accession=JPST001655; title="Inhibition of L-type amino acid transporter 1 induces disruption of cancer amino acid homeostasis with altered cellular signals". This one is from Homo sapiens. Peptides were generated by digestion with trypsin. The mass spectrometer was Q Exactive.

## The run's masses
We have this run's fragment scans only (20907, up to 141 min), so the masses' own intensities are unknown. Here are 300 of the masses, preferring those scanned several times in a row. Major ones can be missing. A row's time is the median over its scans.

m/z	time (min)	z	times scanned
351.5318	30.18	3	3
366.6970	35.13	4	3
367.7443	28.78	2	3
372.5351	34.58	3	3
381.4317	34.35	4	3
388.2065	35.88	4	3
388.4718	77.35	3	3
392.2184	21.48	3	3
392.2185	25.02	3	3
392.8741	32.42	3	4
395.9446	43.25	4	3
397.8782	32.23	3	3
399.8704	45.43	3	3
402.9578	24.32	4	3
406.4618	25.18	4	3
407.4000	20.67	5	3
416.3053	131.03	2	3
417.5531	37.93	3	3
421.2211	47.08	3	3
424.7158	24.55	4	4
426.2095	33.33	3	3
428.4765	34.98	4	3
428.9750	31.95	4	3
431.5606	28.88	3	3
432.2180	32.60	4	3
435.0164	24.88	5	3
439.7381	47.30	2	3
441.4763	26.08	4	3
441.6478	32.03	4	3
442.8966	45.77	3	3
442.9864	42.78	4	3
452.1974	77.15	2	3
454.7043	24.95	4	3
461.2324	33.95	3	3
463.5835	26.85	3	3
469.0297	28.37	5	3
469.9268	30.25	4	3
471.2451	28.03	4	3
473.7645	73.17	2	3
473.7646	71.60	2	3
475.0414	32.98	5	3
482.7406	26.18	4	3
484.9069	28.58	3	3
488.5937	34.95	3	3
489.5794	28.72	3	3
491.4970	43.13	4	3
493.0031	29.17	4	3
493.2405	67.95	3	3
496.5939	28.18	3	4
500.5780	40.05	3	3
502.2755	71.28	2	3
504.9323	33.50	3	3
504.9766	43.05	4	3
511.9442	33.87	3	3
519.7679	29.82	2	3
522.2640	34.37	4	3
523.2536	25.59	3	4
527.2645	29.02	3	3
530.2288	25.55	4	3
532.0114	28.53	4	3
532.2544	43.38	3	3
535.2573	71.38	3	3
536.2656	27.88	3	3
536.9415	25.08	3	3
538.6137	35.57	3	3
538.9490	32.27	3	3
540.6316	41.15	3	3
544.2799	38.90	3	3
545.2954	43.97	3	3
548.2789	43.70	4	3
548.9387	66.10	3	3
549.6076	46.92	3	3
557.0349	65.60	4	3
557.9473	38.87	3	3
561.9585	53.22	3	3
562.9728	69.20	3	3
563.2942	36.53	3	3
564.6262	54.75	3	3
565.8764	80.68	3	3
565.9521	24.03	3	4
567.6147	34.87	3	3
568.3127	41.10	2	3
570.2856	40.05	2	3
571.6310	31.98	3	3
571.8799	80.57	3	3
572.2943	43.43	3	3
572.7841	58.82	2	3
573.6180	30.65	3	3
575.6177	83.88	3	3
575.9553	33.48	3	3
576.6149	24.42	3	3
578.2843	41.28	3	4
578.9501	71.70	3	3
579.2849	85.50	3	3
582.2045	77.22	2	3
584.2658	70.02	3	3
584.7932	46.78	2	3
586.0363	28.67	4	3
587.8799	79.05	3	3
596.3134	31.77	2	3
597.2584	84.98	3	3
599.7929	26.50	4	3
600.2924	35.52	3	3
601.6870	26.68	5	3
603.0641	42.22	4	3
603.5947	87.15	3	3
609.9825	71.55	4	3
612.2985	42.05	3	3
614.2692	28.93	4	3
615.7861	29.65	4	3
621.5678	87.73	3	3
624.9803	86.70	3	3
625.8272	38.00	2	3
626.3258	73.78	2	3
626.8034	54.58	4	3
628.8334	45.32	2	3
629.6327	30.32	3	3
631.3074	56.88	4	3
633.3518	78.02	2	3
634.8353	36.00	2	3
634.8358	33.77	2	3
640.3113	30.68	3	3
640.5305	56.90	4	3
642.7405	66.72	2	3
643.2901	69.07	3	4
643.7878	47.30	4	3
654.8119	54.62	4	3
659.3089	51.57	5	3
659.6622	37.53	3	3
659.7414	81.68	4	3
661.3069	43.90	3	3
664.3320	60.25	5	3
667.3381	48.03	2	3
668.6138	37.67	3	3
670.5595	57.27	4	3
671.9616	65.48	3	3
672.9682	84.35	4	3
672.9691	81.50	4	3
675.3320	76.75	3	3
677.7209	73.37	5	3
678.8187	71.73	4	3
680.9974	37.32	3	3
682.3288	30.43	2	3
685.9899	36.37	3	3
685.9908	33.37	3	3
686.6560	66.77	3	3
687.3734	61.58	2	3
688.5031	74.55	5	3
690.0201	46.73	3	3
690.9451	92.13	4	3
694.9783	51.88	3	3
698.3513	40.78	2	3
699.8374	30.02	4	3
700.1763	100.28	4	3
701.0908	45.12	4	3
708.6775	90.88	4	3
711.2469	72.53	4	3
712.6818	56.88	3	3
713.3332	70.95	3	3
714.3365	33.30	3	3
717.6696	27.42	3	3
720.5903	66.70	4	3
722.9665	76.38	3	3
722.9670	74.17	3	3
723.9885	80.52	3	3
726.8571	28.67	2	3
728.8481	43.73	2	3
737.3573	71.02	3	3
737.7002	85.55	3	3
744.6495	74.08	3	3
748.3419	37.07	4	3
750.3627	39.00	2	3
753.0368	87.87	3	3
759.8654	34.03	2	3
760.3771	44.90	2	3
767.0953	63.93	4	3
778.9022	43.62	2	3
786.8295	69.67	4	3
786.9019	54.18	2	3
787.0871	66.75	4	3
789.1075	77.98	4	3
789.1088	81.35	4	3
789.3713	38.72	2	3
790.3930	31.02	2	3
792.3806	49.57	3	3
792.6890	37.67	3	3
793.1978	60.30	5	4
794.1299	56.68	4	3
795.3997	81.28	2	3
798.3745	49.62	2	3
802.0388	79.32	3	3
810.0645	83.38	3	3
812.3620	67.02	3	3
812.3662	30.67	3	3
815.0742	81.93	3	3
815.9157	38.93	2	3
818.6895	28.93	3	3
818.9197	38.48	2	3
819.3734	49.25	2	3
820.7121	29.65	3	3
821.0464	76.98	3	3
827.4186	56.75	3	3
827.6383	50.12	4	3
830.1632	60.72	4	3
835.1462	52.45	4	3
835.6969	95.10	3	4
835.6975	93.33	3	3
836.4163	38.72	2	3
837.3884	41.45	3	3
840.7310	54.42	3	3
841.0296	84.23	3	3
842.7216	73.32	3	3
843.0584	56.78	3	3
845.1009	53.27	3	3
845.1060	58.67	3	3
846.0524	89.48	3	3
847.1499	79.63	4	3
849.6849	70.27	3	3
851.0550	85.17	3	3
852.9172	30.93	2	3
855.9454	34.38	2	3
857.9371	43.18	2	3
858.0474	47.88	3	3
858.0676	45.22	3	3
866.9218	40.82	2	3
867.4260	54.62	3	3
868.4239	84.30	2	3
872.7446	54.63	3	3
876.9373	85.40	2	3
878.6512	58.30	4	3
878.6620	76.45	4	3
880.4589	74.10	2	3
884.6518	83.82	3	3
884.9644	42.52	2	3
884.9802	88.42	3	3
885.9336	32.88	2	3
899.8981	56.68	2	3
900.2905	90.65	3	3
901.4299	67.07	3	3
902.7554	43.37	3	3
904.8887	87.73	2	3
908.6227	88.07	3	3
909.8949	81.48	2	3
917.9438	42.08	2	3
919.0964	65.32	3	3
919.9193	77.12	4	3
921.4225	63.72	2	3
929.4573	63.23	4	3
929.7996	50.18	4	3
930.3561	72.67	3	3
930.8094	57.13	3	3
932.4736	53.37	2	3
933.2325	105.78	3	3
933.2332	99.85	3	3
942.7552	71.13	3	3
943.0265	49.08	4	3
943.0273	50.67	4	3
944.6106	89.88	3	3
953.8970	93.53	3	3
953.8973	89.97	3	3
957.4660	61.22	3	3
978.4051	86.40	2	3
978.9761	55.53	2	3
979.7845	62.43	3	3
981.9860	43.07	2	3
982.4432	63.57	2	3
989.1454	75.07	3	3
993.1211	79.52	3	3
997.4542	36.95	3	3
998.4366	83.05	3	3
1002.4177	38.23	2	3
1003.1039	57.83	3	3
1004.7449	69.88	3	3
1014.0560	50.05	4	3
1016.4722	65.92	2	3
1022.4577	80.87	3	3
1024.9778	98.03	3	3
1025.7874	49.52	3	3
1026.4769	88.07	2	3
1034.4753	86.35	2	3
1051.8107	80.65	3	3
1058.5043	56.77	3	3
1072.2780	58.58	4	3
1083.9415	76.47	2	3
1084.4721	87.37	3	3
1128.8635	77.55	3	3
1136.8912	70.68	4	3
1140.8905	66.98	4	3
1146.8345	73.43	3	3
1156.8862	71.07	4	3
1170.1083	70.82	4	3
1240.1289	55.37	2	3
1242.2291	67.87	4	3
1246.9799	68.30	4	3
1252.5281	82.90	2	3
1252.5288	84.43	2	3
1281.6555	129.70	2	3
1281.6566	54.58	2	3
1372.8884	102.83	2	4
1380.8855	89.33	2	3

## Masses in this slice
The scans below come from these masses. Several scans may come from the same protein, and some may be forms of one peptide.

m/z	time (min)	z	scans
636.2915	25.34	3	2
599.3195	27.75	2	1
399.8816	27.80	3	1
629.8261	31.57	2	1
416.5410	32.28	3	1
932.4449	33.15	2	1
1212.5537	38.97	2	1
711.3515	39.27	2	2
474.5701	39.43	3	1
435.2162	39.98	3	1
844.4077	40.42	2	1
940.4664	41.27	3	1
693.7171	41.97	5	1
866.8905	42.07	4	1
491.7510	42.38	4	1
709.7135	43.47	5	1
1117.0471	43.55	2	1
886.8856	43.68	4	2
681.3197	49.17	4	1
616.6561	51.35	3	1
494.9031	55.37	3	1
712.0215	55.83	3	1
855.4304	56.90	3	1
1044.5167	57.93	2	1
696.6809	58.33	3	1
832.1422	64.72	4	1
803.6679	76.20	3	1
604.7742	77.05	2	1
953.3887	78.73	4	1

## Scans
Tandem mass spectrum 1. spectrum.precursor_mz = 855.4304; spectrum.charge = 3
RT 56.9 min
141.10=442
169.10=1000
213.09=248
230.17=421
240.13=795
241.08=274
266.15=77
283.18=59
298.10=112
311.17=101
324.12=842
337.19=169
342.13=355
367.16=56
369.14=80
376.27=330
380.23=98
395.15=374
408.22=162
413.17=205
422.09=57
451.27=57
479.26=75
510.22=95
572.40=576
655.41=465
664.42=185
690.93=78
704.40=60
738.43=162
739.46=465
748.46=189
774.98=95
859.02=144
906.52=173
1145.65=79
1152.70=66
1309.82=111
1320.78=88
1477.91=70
Putative peptide: (+42.01)-S(+79.97)ETAPAAPAAPAPAEK(+229.16)T(+79.97)PVK(+229.16)
Posterior probability: 85%
Other candidates: (+42.01)-SET(+79.97)APAAPAAPAPAEK(+229.16)T(+79.97)PVK(+229.16), 15%
From: Histone H1.4 (H1-4, P10412)
Peaks accounted for, assuming the first:
230.17,cleaved tag
240.13,int APA
241.08,b2-H3PO4
266.15,int PAP
311.17,int APAA
337.19,int PAAP
342.13,b3-H3PO4
376.27,y1
408.22,int PAAPA
413.17,b4-H3PO4
422.09,b3-H2O
479.26,int PAAPAA
510.22,b5-H3PO4
572.40,y3
655.41,y8-H3PO4^2
690.93,y9-H3PO4^2
704.40,y8^2
739.46,y10-H3PO4^2
774.98,y11-H3PO4^2
859.02,y13-H3PO4^2
1309.82,y8-H3PO4
1477.91,y10-H3PO4

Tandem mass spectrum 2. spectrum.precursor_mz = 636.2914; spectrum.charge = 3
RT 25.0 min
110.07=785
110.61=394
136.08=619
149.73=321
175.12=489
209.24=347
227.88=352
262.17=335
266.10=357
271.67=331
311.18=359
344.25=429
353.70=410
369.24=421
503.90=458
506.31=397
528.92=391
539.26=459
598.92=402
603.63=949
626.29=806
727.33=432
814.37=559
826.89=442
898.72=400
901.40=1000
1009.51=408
Putative peptide: (+229.16)-RHNS(+79.97)TTSSTSSGGYR
Posterior probability: 90%
Other candidates: none
From: Abl interactor 1 (ABI1, Q8IZP0)
Peaks accounted for:
110.07,imm H
136.08,imm Y
175.12,y1
262.17,b2^2
353.70,b4-H3PO4^2
506.31,b2-NH3
539.26,y5
603.63,p-H3PO4^3
626.29,y6
727.33,y7
814.37,y8
901.40,y9

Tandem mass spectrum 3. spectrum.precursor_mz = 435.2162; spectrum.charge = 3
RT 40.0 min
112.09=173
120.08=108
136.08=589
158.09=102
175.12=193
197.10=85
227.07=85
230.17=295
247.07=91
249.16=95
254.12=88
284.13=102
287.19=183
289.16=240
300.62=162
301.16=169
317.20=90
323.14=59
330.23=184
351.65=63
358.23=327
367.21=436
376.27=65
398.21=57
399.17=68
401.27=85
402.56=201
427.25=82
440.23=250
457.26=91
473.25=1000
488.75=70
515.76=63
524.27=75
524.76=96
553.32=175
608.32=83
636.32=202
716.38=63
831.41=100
Putative peptide: (+229.16)-GADYIRGS(+79.97)R
Posterior probability: 99%
Other candidates: none
From: Connector enhancer of kinase suppressor of ras 3 (CNKSR3, Q6P9H4)
Peaks accounted for:
112.09,imm R-NH3
136.08,imm Y
158.09,y1-NH3
175.12,y1
230.17,cleaved tag
287.19,b1
301.16,y3-H3PO4
330.23,a2
358.23,b2
367.21,y6-H3PO4^2
402.56,p-H3PO4^3
457.26,y4-H3PO4
473.25,b3
608.32,a4
636.32,b4

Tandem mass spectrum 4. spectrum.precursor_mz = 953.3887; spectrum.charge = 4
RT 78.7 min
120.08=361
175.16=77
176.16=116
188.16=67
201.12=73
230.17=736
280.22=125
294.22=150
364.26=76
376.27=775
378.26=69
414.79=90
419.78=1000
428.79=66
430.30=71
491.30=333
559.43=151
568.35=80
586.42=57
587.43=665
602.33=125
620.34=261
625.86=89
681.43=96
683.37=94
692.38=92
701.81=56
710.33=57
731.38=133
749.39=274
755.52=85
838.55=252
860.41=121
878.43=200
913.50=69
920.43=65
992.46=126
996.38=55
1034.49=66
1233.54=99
Putative peptide: none found

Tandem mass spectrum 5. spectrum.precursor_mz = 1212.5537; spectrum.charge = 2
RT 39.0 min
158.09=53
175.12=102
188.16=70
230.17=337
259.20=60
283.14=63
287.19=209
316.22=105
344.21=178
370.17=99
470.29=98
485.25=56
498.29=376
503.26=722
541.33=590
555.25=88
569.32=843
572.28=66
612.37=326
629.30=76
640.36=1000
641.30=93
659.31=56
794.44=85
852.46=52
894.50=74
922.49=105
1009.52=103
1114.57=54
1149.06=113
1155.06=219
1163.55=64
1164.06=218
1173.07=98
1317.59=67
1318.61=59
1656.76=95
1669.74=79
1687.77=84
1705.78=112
Putative peptide: (+229.16)-GGPGAAPGGASPASSSSAASS(+79.97)PSSGR
Posterior probability: 85%
Other candidates: something unlisted, 15%
From: Krueppel-like factor 16 (KLF16, Q9BXK1)
Peaks accounted for:
158.09,y1-NH3
175.12,y1
230.17,cleaved tag
259.20,a1
283.14,int GPGA
287.19,b1
316.22,a2
344.21,b2
370.17,int PGGAS
470.29,a4
485.25,y5-H2O
498.29,b4
503.26,y5
541.33,a5
569.32,b5
572.28,y6-H3PO4
612.37,a6
640.36,b6
659.31,y7-H3PO4
794.44,b8
894.50,a10
922.49,b10
1009.52,b11
1163.55,p-H3PO4^2
1317.59,y15-H3PO4

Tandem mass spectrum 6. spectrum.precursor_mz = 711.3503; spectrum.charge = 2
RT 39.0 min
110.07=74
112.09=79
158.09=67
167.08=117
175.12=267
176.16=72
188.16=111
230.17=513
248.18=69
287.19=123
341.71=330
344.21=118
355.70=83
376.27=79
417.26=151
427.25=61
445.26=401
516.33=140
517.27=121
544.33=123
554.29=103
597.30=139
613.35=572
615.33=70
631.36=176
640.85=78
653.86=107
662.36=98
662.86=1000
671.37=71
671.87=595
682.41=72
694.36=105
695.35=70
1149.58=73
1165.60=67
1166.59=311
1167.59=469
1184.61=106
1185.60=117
Putative peptide: (+229.16)-GGTVS(+79.97)PPPGTSR
Posterior probability: 95%
Other candidates: none
From: Mitogen-activated protein kinase kinase kinase 11 (MAP3K11, Q16584)
Peaks accounted for:
112.09,imm R-NH3
158.09,y1-NH3
175.12,y1
230.17,cleaved tag
287.19,b1
344.21,b2
417.26,a3
427.25,b3-H2O
445.26,b3
516.33,a4
517.27,y5
544.33,b4
597.30,y6-NH3
613.35,b5-H3PO4
662.36,p-H3PO4^2

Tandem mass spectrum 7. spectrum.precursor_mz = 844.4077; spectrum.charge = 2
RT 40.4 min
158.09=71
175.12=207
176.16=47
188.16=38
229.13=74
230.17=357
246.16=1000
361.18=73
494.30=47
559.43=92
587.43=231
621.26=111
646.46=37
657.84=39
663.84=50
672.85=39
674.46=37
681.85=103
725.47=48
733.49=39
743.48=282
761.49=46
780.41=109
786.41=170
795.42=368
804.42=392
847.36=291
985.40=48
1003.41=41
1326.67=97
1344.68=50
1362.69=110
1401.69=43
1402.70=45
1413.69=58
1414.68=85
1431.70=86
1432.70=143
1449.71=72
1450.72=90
Putative peptide: (+229.16)-K(+229.16)SS(+79.97)PEMEDAR
Posterior probability: 99%
Other candidates: none
From: Msx2-interacting protein (SPEN, Q96T58)
Peaks accounted for:
158.09,y1-NH3
175.12,y1
229.13,y2-NH3
230.17,cleaved tag
246.16,y2
361.18,y3
559.43,a1
587.43,b1
621.26,y5
646.46,a2
672.85,b8-H3PO4^2
674.46,b2
743.48,b3-H3PO4
795.42,p-H3PO4^2
847.36,y7
1003.41,y9-H3PO4
1344.68,b8-H3PO4

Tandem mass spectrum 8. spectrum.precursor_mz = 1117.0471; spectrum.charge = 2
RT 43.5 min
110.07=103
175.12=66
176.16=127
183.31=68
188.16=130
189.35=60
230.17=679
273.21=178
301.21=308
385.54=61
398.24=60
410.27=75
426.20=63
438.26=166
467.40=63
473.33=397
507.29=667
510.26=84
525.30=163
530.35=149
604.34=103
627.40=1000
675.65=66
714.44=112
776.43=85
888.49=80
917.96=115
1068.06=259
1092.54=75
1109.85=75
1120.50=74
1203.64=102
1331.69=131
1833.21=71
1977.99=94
Putative peptide: (+229.16)-AHS(+79.97)PAEGASVESSSPGPK(+229.16)
Posterior probability: 98%
Other candidates: none
From: Folliculin (FLCN, Q8NFG4)
Peaks accounted for:
110.07,imm H
230.17,cleaved tag
273.21,a1
301.21,b1
410.27,a2
426.20,int PAEGA
438.26,b2
473.33,y2
507.29,b3-H3PO4
510.26,b9-H3PO4^2
530.35,y3
604.34,b4-H3PO4
627.40,y4
714.44,y5
888.49,y7
917.96,y17-H3PO4^2
1068.06,p-H3PO4^2
1203.64,y10
1331.69,y12

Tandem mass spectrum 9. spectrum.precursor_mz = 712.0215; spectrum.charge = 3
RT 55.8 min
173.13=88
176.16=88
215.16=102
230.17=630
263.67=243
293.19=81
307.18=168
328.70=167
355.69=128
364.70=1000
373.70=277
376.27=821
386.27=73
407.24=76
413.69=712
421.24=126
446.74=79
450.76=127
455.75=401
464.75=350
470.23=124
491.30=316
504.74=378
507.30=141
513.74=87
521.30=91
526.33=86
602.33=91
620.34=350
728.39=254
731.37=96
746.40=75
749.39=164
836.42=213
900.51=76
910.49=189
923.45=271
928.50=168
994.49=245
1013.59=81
Putative peptide: (+229.16)-RAS(+79.97)SDLSIASSEEDK(+229.16) with an M+1 precursor
Posterior probability: 90%
Other candidates: (+229.16)-RASS(+79.97)DLSIASSEEDK(+229.16) with an M+1 precursor, 10%
From: STE20-like serine/threonine-protein kinase (SLK, Q9H2G2)
Peaks accounted for, assuming the first:
230.17,cleaved tag
263.67,b3-H3PO4^2
307.18,b4-H3PO4^2
364.70,b5-H3PO4^2
376.27,y1
386.27,b1
413.69,b5^2
421.24,b6-H3PO4^2
464.75,b7-H3PO4^2
470.23,b6^2
491.30,y2
504.74,b7-H2O^2
513.74,b7^2
521.30,b8-H3PO4^2
526.33,b3-H3PO4
602.33,y3-H2O
620.34,y3
728.39,b5-H3PO4
731.37,y4-H2O
749.39,y4
836.42,y5
923.45,y6
928.50,b7-H3PO4
994.49,y7

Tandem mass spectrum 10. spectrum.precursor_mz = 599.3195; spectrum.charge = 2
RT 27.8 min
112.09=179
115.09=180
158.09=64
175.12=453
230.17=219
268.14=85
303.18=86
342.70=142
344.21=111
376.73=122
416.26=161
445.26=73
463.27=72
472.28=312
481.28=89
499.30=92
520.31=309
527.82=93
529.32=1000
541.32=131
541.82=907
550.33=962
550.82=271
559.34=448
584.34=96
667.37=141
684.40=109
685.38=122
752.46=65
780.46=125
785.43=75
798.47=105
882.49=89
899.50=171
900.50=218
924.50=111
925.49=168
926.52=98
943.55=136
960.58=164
Putative peptide: (+229.16)-NTRT(+79.97)IQR
Posterior probability: 99%
Other candidates: none
From: STE20-like serine/threonine-protein kinase (SLK, Q9H2G2)
Peaks accounted for:
112.09,imm R-NH3
158.09,y1-NH3
175.12,y1
230.17,cleaved tag
303.18,y2
342.70,b4-H3PO4^2
344.21,b1
416.26,y3
445.26,b2
463.27,b6-H3PO4^2
499.30,y4-H3PO4
550.33,p-H3PO4^2
584.34,b3-NH3
684.40,b4-H3PO4

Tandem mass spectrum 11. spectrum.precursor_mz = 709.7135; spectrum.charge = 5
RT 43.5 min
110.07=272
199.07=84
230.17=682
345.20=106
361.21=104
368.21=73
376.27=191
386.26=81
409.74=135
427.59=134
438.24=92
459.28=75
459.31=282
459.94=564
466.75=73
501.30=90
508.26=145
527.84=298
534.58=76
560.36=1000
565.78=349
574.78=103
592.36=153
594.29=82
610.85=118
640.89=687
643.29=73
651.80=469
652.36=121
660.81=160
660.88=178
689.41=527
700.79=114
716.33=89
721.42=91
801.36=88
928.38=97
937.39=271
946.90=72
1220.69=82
Putative peptide: (+229.16)-DRPHAS(+79.97)GT(+79.97)DGDES(+79.97)EEDPPEHK(+229.16)PSK(+229.16)
Posterior probability: 90%
Other candidates: none
From: Trimethylguanosine synthase (TGS1, Q96RS0)
Peaks accounted for:
110.07,imm H
230.17,cleaved tag
345.20,b1
368.21,b4^2
376.27,y1
427.59,y7^3
438.24,b6-H3PO4^2
459.31,y4^2
459.94,y8^3
466.75,b7-H3PO4^2
501.30,b2
527.84,y5^2
560.36,y3
592.36,y6^2
640.89,y7^2
689.41,y8^2
700.79,b11-H3PO4^2
721.42,int PEHK(+229.16)

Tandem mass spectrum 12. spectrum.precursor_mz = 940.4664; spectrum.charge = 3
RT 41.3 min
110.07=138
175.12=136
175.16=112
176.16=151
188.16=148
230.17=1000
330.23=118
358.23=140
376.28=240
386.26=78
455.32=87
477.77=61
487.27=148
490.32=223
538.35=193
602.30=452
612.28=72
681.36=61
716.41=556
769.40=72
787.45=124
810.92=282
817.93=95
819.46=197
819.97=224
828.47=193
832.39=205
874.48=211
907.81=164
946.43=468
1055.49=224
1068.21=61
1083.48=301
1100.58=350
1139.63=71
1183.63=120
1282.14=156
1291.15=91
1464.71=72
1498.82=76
Putative peptide: (+229.16)-QEDTENHPK(+229.16)T(+79.97)PESAPENK(+229.16) with an M+1 precursor
Posterior probability: 99%
Other candidates: none
From: Msx2-interacting protein (SPEN, Q96T58)
Peaks accounted for:
110.07,imm H
230.17,cleaved tag
330.23,a1
358.23,b1
376.28,y1
455.32,int PK(+229.16)
487.27,b2
490.32,y2
602.30,b3
716.41,y4
769.40,b9^2
787.45,y5
810.92,b10-H3PO4^2
819.46,y11-H3PO4^2
819.97,y11-H3PO4^2 iso1
832.39,b5
874.48,y6
946.43,b6
1055.49,a7
1083.48,b7
1100.58,y8

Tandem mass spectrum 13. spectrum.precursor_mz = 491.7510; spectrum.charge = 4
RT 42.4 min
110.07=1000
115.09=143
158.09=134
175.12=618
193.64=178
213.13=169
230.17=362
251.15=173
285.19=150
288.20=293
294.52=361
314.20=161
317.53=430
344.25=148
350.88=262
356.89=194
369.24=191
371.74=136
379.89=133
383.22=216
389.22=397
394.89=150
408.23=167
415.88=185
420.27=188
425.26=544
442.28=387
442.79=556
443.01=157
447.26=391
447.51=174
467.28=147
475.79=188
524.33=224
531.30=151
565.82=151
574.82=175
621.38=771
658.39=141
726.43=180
Putative peptide: (+229.16)-RPIERS(+79.97)QS(+79.97)PVHLR
Posterior probability: 99%
Other candidates: none
From: Msx2-interacting protein (SPEN, Q96T58)
Peaks accounted for:
110.07,imm H
158.09,y1-NH3
175.12,y1
193.64,b1^2
213.13,y3^2
230.17,cleaved tag
251.15,int HL
288.20,y2
294.52,b5^3
408.23,y3-NH3
425.26,y3
475.79,b6-H3PO4^2
524.33,y4
621.38,y5

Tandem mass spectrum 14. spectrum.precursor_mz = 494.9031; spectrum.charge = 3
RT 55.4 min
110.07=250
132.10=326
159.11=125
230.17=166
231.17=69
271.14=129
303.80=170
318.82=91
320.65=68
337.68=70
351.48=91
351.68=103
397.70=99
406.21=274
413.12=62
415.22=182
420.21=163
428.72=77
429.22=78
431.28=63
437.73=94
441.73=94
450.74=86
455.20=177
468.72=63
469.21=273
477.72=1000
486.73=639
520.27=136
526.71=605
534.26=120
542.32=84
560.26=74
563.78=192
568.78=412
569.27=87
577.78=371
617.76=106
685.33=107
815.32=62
Putative peptide: (+229.16)-S(+79.97)RSC(+57.02)HDLSVL
Posterior probability: 65%
Other candidates: (+229.16)-SRS(+79.97)C(+57.02)HDLSVL, 35%
From: GTP-binding protein REM 2 (REM2, Q8IYK8)
Peaks accounted for, assuming the first:
110.07,imm H
132.10,y1
230.17,cleaved tag
231.17,y2
320.65,b3^2
351.68,b4-H3PO4^2
413.12,int C(+57.02)HD
415.22,int DLSV
420.21,b5-H3PO4^2
431.28,y4
477.72,b6-H3PO4^2
526.71,b6^2
534.26,b7-H3PO4^2
542.32,b3-H3PO4
577.78,b8-H3PO4^2
617.76,b8-H2O^2

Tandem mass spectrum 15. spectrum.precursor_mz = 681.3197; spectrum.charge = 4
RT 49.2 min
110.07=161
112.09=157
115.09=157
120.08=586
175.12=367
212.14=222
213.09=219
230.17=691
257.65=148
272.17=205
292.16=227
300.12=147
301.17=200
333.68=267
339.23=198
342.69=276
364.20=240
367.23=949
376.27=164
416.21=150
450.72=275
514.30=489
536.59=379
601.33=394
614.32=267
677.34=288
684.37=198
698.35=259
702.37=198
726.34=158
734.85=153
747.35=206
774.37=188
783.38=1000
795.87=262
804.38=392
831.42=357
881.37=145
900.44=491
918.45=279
Putative peptide: (+229.16)-HFSTESVPDEEGRQS(+79.97)PAMRPR
Posterior probability: 99%
Other candidates: none
From: Microtubule-associated serine/threonine-protein kinase 2 (MAST2, Q6P0Q8)
Peaks accounted for:
110.07,imm H
112.09,imm R-NH3
120.08,imm F
175.12,y1
213.09,int PD
230.17,cleaved tag
257.65,b2^2
272.17,y2
292.16,b3-H2O^2
301.17,b3^2
339.23,a1
342.69,b4-H2O^2
364.20,y6^2
367.23,b1
416.21,b5^2
450.72,b6-H2O^2
514.30,b2
601.33,b3
684.37,b4-H2O
698.35,y12-H3PO4^2
702.37,b4
804.38,y14-H3PO4^2
831.42,b5
900.44,b6-H2O
918.45,b6

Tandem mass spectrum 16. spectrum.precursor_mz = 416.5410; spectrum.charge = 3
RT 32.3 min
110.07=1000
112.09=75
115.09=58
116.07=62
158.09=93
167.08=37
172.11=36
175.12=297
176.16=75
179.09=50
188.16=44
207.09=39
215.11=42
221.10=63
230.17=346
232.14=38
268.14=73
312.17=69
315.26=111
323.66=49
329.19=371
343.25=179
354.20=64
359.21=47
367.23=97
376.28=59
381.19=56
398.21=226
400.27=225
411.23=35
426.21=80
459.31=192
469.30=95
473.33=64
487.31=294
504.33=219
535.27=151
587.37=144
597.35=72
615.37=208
Putative peptide: (+229.16)-LGSQHS(+79.97)PGR
Posterior probability: 99%
Other candidates: none
From: Abl interactor 1 (ABI1, Q8IZP0)
Peaks accounted for:
110.07,imm H
112.09,imm R-NH3
158.09,y1-NH3
175.12,y1
215.11,y2-NH3
230.17,cleaved tag
232.14,y2
268.14,y5-H3PO4^2
312.17,y3-NH3
315.26,a1
329.19,y3
343.25,b1
398.21,y4-H3PO4
400.27,b2
411.23,b6-H3PO4^2
459.31,a3
469.30,b3-H2O
487.31,b3
535.27,y5-H3PO4
587.37,a4
597.35,b4-H2O
615.37,b4

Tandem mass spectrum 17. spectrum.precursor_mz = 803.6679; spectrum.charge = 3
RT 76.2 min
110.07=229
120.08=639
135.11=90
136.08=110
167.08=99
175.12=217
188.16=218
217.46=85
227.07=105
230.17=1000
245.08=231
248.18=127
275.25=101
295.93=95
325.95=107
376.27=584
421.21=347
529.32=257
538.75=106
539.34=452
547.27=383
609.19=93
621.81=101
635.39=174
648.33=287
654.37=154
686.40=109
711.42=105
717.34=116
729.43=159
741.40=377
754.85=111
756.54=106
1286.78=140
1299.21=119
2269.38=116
Putative peptide: (+229.16)-MADTS(+79.97)SMDEDFESDYK(+229.16)
Posterior probability: 50%
Other candidates: (+229.16)-MADTSS(+79.97)MDEDFESDYK(+229.16), 35%
From: Ubiquitin carboxyl-terminal hydrolase 32 (USP32, Q8NFA0)
Peaks accounted for, assuming the first:
120.08,imm F
136.08,imm Y
230.17,cleaved tag
376.27,y1
539.34,y2
547.27,b3
648.33,b4
654.37,y3
717.34,b5-H3PO4
741.40,y4

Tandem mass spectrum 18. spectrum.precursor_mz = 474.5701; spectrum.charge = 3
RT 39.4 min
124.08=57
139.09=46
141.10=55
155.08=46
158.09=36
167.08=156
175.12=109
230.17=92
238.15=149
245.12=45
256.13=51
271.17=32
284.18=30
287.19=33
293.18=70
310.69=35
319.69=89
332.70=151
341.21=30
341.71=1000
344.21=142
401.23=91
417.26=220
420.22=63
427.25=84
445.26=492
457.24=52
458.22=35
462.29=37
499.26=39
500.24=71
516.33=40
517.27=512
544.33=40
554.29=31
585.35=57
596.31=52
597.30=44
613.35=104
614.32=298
The same neutral mass as scan 6, at another charge and at about the same time. The peaks in common include that scan's b1, b2, b3, b4, y1 and y5.
Putative peptide: (+229.16)-GGTVS(+79.97)PPPGTSR
Posterior probability: 99%
Other candidates: none
From: Mitogen-activated protein kinase kinase kinase 11 (MAP3K11, Q16584)
Peaks accounted for:
155.08,int PG
158.09,y1-NH3
175.12,y1
230.17,cleaved tag
245.12,y2-NH3
256.13,int PGT
287.19,b1
344.21,b2
417.26,a3
420.22,y4
427.25,b3-H2O
445.26,b3
499.26,y5-H2O
500.24,y5-NH3
516.33,a4
517.27,y5
544.33,b4
596.31,y6-H2O
597.30,y6-NH3
613.35,b5-H3PO4
614.32,y6

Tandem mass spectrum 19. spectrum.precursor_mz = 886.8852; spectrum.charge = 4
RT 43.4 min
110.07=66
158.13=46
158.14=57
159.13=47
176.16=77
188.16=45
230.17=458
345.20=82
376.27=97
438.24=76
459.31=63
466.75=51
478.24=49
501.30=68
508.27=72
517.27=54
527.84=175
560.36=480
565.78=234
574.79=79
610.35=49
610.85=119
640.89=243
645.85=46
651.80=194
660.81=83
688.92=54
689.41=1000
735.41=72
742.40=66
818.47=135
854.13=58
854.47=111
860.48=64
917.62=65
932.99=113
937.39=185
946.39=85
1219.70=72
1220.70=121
The same neutral mass as scan 11, at another charge and at about the same time. Shared peaks include scan 11's b1, b2, y1, y3, y4^2, y5^2, y7^2 and y8^2.
Putative peptide: (+229.16)-DRPHAS(+79.97)GT(+79.97)DGDES(+79.97)EEDPPEHK(+229.16)PSK(+229.16)
Posterior probability: 50%
Other candidates: something unlisted, 50%
From: Trimethylguanosine synthase (TGS1, Q96RS0), if the peptide is right
Peaks accounted for:
110.07,imm H
230.17,cleaved tag
345.20,b1
376.27,y1
438.24,b6-H3PO4^2
459.31,y4^2
466.75,b7-H3PO4^2
501.30,b2
527.84,y5^2
560.36,y3
640.89,y7^2
689.41,y8^2
735.41,b4
818.47,int PPEHK(+229.16)
917.62,y4

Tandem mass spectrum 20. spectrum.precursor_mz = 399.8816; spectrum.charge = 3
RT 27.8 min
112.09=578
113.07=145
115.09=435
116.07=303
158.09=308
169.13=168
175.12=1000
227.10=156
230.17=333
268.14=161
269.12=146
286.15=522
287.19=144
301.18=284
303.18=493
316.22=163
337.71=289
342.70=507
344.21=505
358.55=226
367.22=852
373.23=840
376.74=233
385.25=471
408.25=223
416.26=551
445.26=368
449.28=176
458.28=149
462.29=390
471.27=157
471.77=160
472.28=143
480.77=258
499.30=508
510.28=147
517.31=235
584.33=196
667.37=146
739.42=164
Same neutral mass as scan 10, at another charge and at about the same time. Shared peaks include that scan's b1, b2, y1, y2 and y3.
Putative peptide: (+229.16)-NTRT(+79.97)IQR
Posterior probability: 99%
Other candidates: none
From: STE20-like serine/threonine-protein kinase (SLK, Q9H2G2)
Peaks accounted for:
112.09,imm R-NH3
158.09,y1-NH3
175.12,y1
230.17,cleaved tag
286.15,y2-NH3
301.18,b3^2
303.18,y2
316.22,a1
342.70,b4-H3PO4^2
344.21,b1
367.22,p-H3PO4^3
416.26,y3
445.26,b2
499.30,y4-H3PO4
584.33,b3-NH3

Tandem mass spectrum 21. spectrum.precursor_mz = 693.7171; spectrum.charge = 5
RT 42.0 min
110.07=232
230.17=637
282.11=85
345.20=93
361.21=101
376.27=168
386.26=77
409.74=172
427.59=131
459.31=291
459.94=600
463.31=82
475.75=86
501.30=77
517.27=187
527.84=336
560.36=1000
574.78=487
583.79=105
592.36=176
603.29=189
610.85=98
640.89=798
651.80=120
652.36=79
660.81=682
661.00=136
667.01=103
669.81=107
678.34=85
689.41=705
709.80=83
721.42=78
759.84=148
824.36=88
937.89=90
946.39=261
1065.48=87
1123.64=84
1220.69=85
Compared with scan 11, the neutral mass is about 79.98 Da lighter. Recurring here: scan 11's y3, y4^2, y5^2, y6^2, y7^2, y7^3, y8^2 and y8^3.
Putative peptide: (+229.16)-DRPHASGT(+79.97)DGDES(+79.97)EEDPPEHK(+229.16)PSK(+229.16)
Posterior probability: 80%
Other candidates: (+229.16)-DRPHAS(+79.97)GTDGDES(+79.97)EEDPPEHK(+229.16)PSK(+229.16), 20%
From: Trimethylguanosine synthase (TGS1, Q96RS0)
Peaks accounted for, assuming the first:
110.07,imm H
230.17,cleaved tag
345.20,b1
376.27,y1
427.59,y7^3
459.31,y4^2
459.94,y8^3
463.31,y2
475.75,b7^2
501.30,b2
517.27,b8-H3PO4^2
527.84,y5^2
560.36,y3
574.78,b9-H3PO4^2
592.36,y6^2
603.29,b10-H3PO4^2
640.89,y7^2
660.81,b11-H3PO4^2
689.41,y8^2
709.80,b11^2
721.42,int PEHK(+229.16)

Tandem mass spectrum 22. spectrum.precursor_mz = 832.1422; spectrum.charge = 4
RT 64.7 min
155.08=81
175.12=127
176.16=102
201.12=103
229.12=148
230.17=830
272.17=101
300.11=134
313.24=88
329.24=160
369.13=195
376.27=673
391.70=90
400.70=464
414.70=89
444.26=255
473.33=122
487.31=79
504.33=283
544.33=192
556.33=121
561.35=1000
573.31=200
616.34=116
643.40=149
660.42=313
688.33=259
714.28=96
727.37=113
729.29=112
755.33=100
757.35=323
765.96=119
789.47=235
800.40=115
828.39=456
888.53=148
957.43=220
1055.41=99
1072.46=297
Putative peptide: (+229.16)-VDEDS(+79.97)AEDTQS(+79.97)NDGK(+229.16)EVVEVGQK(+229.16)
Posterior probability: 70%
Other candidates: (+229.16)-VDEDS(+79.97)AEDT(+79.97)QSNDGK(+229.16)EVVEVGQK(+229.16), 30%
From: STE20-like serine/threonine-protein kinase (SLK, Q9H2G2)
Peaks accounted for, assuming the first:
201.12,int EV-CO
229.12,int EV
230.17,cleaved tag
329.24,b1
376.27,y1
444.26,b2
487.31,y2-NH3
504.33,y2
544.33,y3-NH3
561.35,y3
573.31,b3
643.40,y4-NH3
660.42,y4
688.33,b4
757.35,b5-H3PO4
765.96,y10^2
789.47,y5
828.39,b6-H3PO4
888.53,y6
957.43,b7-H3PO4
1055.41,b7
1072.46,b8-H3PO4

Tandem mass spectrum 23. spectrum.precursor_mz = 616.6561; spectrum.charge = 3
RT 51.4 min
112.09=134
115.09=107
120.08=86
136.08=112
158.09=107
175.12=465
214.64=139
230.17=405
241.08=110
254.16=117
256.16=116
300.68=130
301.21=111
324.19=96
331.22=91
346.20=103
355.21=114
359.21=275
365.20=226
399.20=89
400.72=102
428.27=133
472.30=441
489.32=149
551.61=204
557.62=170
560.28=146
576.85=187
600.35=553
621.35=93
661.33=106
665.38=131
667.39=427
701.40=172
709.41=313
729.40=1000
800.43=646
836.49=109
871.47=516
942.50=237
Putative peptide: (+229.16)-ELQEAAAVPTT(+79.97)PRR
Posterior probability: 95%
Other candidates: none
From: Msx2-interacting protein (SPEN, Q96T58)
Peaks accounted for:
112.09,imm R-NH3
158.09,y1-NH3
175.12,y1
214.64,y3^2
230.17,cleaved tag
254.16,int PR
256.16,y4-H3PO4^2
331.22,y2
355.21,y6-H3PO4^2
359.21,b1
428.27,y3
472.30,b2
600.35,b3
701.40,a4
709.41,y6-H3PO4
729.40,b4
800.43,b5
871.47,b6
942.50,b7

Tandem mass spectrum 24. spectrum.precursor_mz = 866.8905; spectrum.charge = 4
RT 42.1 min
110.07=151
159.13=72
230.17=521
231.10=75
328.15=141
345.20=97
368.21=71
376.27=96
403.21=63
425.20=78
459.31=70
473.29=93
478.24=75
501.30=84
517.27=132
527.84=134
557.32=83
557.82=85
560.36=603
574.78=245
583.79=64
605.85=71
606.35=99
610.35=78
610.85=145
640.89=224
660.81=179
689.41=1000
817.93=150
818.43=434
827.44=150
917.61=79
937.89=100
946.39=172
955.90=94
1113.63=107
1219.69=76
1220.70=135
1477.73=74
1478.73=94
Putative peptide: (+229.16)-DRPHAS(+79.97)GTDGDES(+79.97)EEDPPEHK(+229.16)PSK(+229.16)
Posterior probability: 50%
Other candidates: (+229.16)-DRPHASGT(+79.97)DGDES(+79.97)EEDPPEHK(+229.16)PSK(+229.16), 40%
From: Trimethylguanosine synthase (TGS1, Q96RS0)
Peaks accounted for, assuming the first:
110.07,imm H
230.17,cleaved tag
345.20,b1
368.21,b4^2
376.27,y1
459.31,y4^2
501.30,b2
517.27,b8-H3PO4^2
527.84,y5^2
560.36,y3
574.78,b9-H3PO4^2
640.89,y7^2
660.81,b11-H3PO4^2
689.41,y8^2
917.61,y4

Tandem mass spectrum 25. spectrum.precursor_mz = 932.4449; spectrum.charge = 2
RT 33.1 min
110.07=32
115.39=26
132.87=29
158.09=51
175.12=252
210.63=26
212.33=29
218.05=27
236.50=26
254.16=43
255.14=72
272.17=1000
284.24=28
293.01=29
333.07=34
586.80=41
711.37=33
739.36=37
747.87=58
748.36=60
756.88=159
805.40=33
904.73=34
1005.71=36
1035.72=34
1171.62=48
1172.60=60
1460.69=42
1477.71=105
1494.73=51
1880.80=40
Putative peptide: (+229.16)-SRS(+79.97)PNRFDAHDPR
Posterior probability: 70%
Other candidates: (+229.16)-S(+79.97)RSPNRFDAHDPR, 20%
From: Msx2-interacting protein (SPEN, Q96T58)
Peaks accounted for, assuming the first:
110.07,imm H
158.09,y1-NH3
175.12,y1
254.16,y2-H2O
255.14,y2-NH3
272.17,y2
739.36,b10^2
747.87,b11-H3PO4^2
748.36,b11-H3PO4^2 iso1
1171.62,b8-H3PO4
1477.71,b10
1494.73,b11-H3PO4

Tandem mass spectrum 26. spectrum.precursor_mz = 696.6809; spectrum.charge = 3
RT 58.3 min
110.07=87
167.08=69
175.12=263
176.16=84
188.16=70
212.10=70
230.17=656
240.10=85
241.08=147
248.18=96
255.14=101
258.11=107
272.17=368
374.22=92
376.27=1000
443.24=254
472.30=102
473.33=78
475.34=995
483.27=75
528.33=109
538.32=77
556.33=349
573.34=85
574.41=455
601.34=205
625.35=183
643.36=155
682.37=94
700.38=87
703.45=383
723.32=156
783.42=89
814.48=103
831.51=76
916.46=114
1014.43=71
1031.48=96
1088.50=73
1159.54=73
Putative peptide: (+229.16)-GSS(+79.97)LSGTDDGAQEVVK(+229.16)
Posterior probability: 95%
Other candidates: none
From: Brefeldin A-inhibited guanine nucleotide-exchange protein 2 (ARFGEF2, Q9Y6D5)
Peaks accounted for:
230.17,cleaved tag
240.10,int QE-H2O
258.11,int QE
374.22,b2
376.27,y1
443.24,b3-H3PO4
475.34,y2
556.33,b4-H3PO4
574.41,y3
643.36,b5-H3PO4
700.38,b6-H3PO4
703.45,y4
723.32,b5-H2O
814.48,y5-NH3
831.51,y5
916.46,b8-H3PO4
1014.43,b8
1031.48,b9-H3PO4
1088.50,b10-H3PO4
1159.54,b11-H3PO4

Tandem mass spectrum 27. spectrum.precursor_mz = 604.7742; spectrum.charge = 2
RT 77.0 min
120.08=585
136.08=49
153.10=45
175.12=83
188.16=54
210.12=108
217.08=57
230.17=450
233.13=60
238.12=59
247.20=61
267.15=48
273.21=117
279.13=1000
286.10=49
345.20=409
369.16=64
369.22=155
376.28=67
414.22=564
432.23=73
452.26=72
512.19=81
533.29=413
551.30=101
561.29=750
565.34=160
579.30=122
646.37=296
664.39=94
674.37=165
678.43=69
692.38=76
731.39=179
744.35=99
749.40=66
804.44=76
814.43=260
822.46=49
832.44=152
Putative peptide: (+229.16)-DSFIGT(+79.97)PY
Posterior probability: 99%
Other candidates: none
From: STE20-like serine/threonine-protein kinase (SLK, Q9H2G2) (or a close relative)
Peaks accounted for:
120.08,imm F
136.08,imm Y
230.17,cleaved tag
279.13,y2
345.20,b1
414.22,b2-H2O
432.23,b2
551.30,a3
561.29,b3-H2O
579.30,b3
664.39,a4
674.37,b4-H2O
692.38,b4
731.39,b5-H2O
749.40,b5
832.44,b6-H3PO4

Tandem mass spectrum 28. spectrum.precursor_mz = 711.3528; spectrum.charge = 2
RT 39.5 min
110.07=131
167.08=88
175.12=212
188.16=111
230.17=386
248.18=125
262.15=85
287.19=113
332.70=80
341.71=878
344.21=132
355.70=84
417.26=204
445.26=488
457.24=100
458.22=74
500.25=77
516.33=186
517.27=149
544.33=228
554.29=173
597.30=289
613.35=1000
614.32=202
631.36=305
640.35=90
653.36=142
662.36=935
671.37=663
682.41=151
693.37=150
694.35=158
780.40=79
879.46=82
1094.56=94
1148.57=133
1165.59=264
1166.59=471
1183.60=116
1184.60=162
Same neutral mass as scan 18, in a different charge state and at about the same time. The peaks in common include that scan's b1, b2, b3, b4, y1, y5 and y6.
Putative peptide: (+229.16)-GGTVS(+79.97)PPPGTSR
Posterior probability: 99%
Other candidates: none
From: Mitogen-activated protein kinase kinase kinase 11 (MAP3K11, Q16584)
Peaks accounted for:
175.12,y1
230.17,cleaved tag
262.15,y2
287.19,b1
344.21,b2
417.26,a3
445.26,b3
500.25,y5-NH3
516.33,a4
517.27,y5
544.33,b4
597.30,y6-NH3
613.35,b5-H3PO4
614.32,y6
662.36,p-H3PO4^2
693.37,y7-H2O
694.35,y7-NH3
780.40,y8-H3PO4
879.46,y9-H3PO4

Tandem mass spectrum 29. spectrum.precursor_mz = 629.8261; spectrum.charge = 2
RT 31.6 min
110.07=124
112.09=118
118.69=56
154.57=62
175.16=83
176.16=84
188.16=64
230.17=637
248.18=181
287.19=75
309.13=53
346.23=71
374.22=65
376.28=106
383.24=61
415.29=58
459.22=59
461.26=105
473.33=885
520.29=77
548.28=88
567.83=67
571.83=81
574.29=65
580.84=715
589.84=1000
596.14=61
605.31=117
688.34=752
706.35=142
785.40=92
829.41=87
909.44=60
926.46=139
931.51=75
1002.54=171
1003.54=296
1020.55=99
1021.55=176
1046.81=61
Putative peptide: (+229.16)-GSSSGT(+79.97)PK(+229.16)
Posterior probability: 99%
Other candidates: none
From: Mitogen-activated protein kinase kinase kinase 11 (MAP3K11, Q16584)
Peaks accounted for:
230.17,cleaved tag
287.19,b1
346.23,a2
374.22,b2
376.28,y1
461.26,b3
473.33,y2
520.29,a4
548.28,b4
580.84,p-H3PO4^2
605.31,b5
688.34,b6-H3PO4
785.40,b7-H3PO4

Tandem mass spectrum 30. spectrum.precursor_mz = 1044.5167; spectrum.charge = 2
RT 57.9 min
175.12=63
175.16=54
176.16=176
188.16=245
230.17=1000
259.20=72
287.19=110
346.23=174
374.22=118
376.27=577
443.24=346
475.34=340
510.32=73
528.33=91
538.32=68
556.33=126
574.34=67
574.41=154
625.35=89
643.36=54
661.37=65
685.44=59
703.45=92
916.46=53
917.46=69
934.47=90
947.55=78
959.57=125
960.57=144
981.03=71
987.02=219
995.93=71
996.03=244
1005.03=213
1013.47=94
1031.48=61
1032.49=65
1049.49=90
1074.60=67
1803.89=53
Same neutral mass as scan 26, in a different charge state and at about the same time. A modification may sit on another residue here, which would move the fragments between the two sites. The peaks in common include that scan's b2, y1, y2, y3 and y4.
Putative peptide: (+229.16)-GSSLSGT(+79.97)DDGAQEVVK(+229.16)
Posterior probability: 85%
Other candidates: (+229.16)-GSSLS(+79.97)GTDDGAQEVVK(+229.16), 10%
From: Brefeldin A-inhibited guanine nucleotide-exchange protein 2 (ARFGEF2, Q9Y6D5)
Peaks accounted for, assuming the first:
230.17,cleaved tag
259.20,a1
287.19,b1
346.23,a2
374.22,b2
376.27,y1
443.24,b3-H2O
475.34,y2
556.33,b4-H2O
574.34,b4
574.41,y3
643.36,b5-H2O
661.37,b5
685.44,y4-H2O
703.45,y4
916.46,b8-H3PO4
959.57,y7
960.57,y7 iso1
1031.48,b9-H3PO4
1032.49,b9-H3PO4 iso1
1074.60,y8

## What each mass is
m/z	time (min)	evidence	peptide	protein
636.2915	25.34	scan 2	(+229.16)-RHNS(+79.97)TTSSTSSGGYR	ABI1
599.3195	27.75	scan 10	(+229.16)-NTRT(+79.97)IQR	SLK
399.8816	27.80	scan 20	(+229.16)-NTRT(+79.97)IQR	SLK
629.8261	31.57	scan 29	(+229.16)-GSSSGT(+79.97)PK(+229.16)	MAP3K11
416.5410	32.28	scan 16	(+229.16)-LGSQHS(+79.97)PGR	ABI1
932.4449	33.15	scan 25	(+229.16)-SRS(+79.97)PNRFDAHDPR (site uncertain)	SPEN
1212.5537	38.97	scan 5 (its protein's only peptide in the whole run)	(+229.16)-GGPGAAPGGASPASSSSAASS(+79.97)PSSGR	KLF16 (rests on one peptide)
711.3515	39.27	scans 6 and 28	(+229.16)-GGTVS(+79.97)PPPGTSR	MAP3K11
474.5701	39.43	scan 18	(+229.16)-GGTVS(+79.97)PPPGTSR	MAP3K11
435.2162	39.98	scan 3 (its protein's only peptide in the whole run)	(+229.16)-GADYIRGS(+79.97)R	CNKSR3 (rests on one peptide)
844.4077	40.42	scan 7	(+229.16)-K(+229.16)SS(+79.97)PEMEDAR	SPEN
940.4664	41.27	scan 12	(+229.16)-QEDTENHPK(+229.16)T(+79.97)PESAPENK(+229.16) with an M+1 precursor	SPEN
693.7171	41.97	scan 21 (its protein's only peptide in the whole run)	(+229.16)-DRPHASGT(+79.97)DGDES(+79.97)EEDPPEHK(+229.16)PSK(+229.16) (site uncertain)	TGS1 (rests on one peptide)
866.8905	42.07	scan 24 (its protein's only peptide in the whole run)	(+229.16)-DRPHAS(+79.97)GTDGDES(+79.97)EEDPPEHK(+229.16)PSK(+229.16) (site uncertain)	TGS1 (rests on one peptide)
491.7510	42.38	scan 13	(+229.16)-RPIERS(+79.97)QS(+79.97)PVHLR	SPEN
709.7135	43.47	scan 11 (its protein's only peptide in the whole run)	(+229.16)-DRPHAS(+79.97)GT(+79.97)DGDES(+79.97)EEDPPEHK(+229.16)PSK(+229.16)	TGS1 (rests on one peptide)
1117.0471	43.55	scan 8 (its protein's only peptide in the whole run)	(+229.16)-AHS(+79.97)PAEGASVESSSPGPK(+229.16)	FLCN (rests on one peptide)
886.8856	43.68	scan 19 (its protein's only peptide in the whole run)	(+229.16)-DRPHAS(+79.97)GT(+79.97)DGDES(+79.97)EEDPPEHK(+229.16)PSK(+229.16) (uncertain)	TGS1, if the peptide is right (rests on one peptide)
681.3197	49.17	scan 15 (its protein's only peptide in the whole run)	(+229.16)-HFSTESVPDEEGRQS(+79.97)PAMRPR	MAST2 (rests on one peptide)
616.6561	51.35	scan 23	(+229.16)-ELQEAAAVPTT(+79.97)PRR	SPEN
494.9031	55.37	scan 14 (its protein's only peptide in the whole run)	(+229.16)-S(+79.97)RSC(+57.02)HDLSVL (site uncertain)	REM2 (rests on one peptide)
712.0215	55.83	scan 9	(+229.16)-RAS(+79.97)SDLSIASSEEDK(+229.16) with an M+1 precursor (site uncertain)	SLK
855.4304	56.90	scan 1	(+42.01)-S(+79.97)ETAPAAPAAPAPAEK(+229.16)T(+79.97)PVK(+229.16) (site uncertain)	H1-4
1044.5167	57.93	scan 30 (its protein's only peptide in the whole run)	(+229.16)-GSSLSGT(+79.97)DDGAQEVVK(+229.16) (site uncertain)	ARFGEF2 (rests on one peptide)
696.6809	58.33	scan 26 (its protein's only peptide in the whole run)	(+229.16)-GSS(+79.97)LSGTDDGAQEVVK(+229.16)	ARFGEF2 (rests on one peptide)
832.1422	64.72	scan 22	(+229.16)-VDEDS(+79.97)AEDTQS(+79.97)NDGK(+229.16)EVVEVGQK(+229.16) (site uncertain)	SLK
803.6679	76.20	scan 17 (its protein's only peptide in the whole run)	(+229.16)-MADTS(+79.97)SMDEDFESDYK(+229.16) (site uncertain)	USP32 (rests on one peptide)
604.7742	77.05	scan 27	(+229.16)-DSFIGT(+79.97)PY	SLK (or a close relative)
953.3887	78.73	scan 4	unassigned	-

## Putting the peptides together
- Scans 2 and 16: 2 peptides of Abl interactor 1 (ABI1, Q8IZP0). These scans cover residues 220-228 and 320-334 of its 508 residues.
- Scans 6, 18, 28 and 29: 2 peptides of Mitogen-activated protein kinase kinase kinase 11 (MAP3K11, Q16584). These scans cover residues 632-639 and 736-747 of its 847 residues.
- Scans 7, 12, 13, 23 and 25: 5 peptides of Msx2-interacting protein (SPEN, Q96T58). These scans cover residues 188-200, 720-732, 1004-1013, 1610-1627 and 1937-1950 of its 3664 residues.
- Scans 9, 10, 20, 22 and 27: 4 peptides of STE20-like serine/threonine-protein kinase (SLK, Q9H2G2). These scans cover residues 180-186, 188-195, 338-352 and 561-583 of its 1235 residues. 1 of the peptides could also come from a close relative.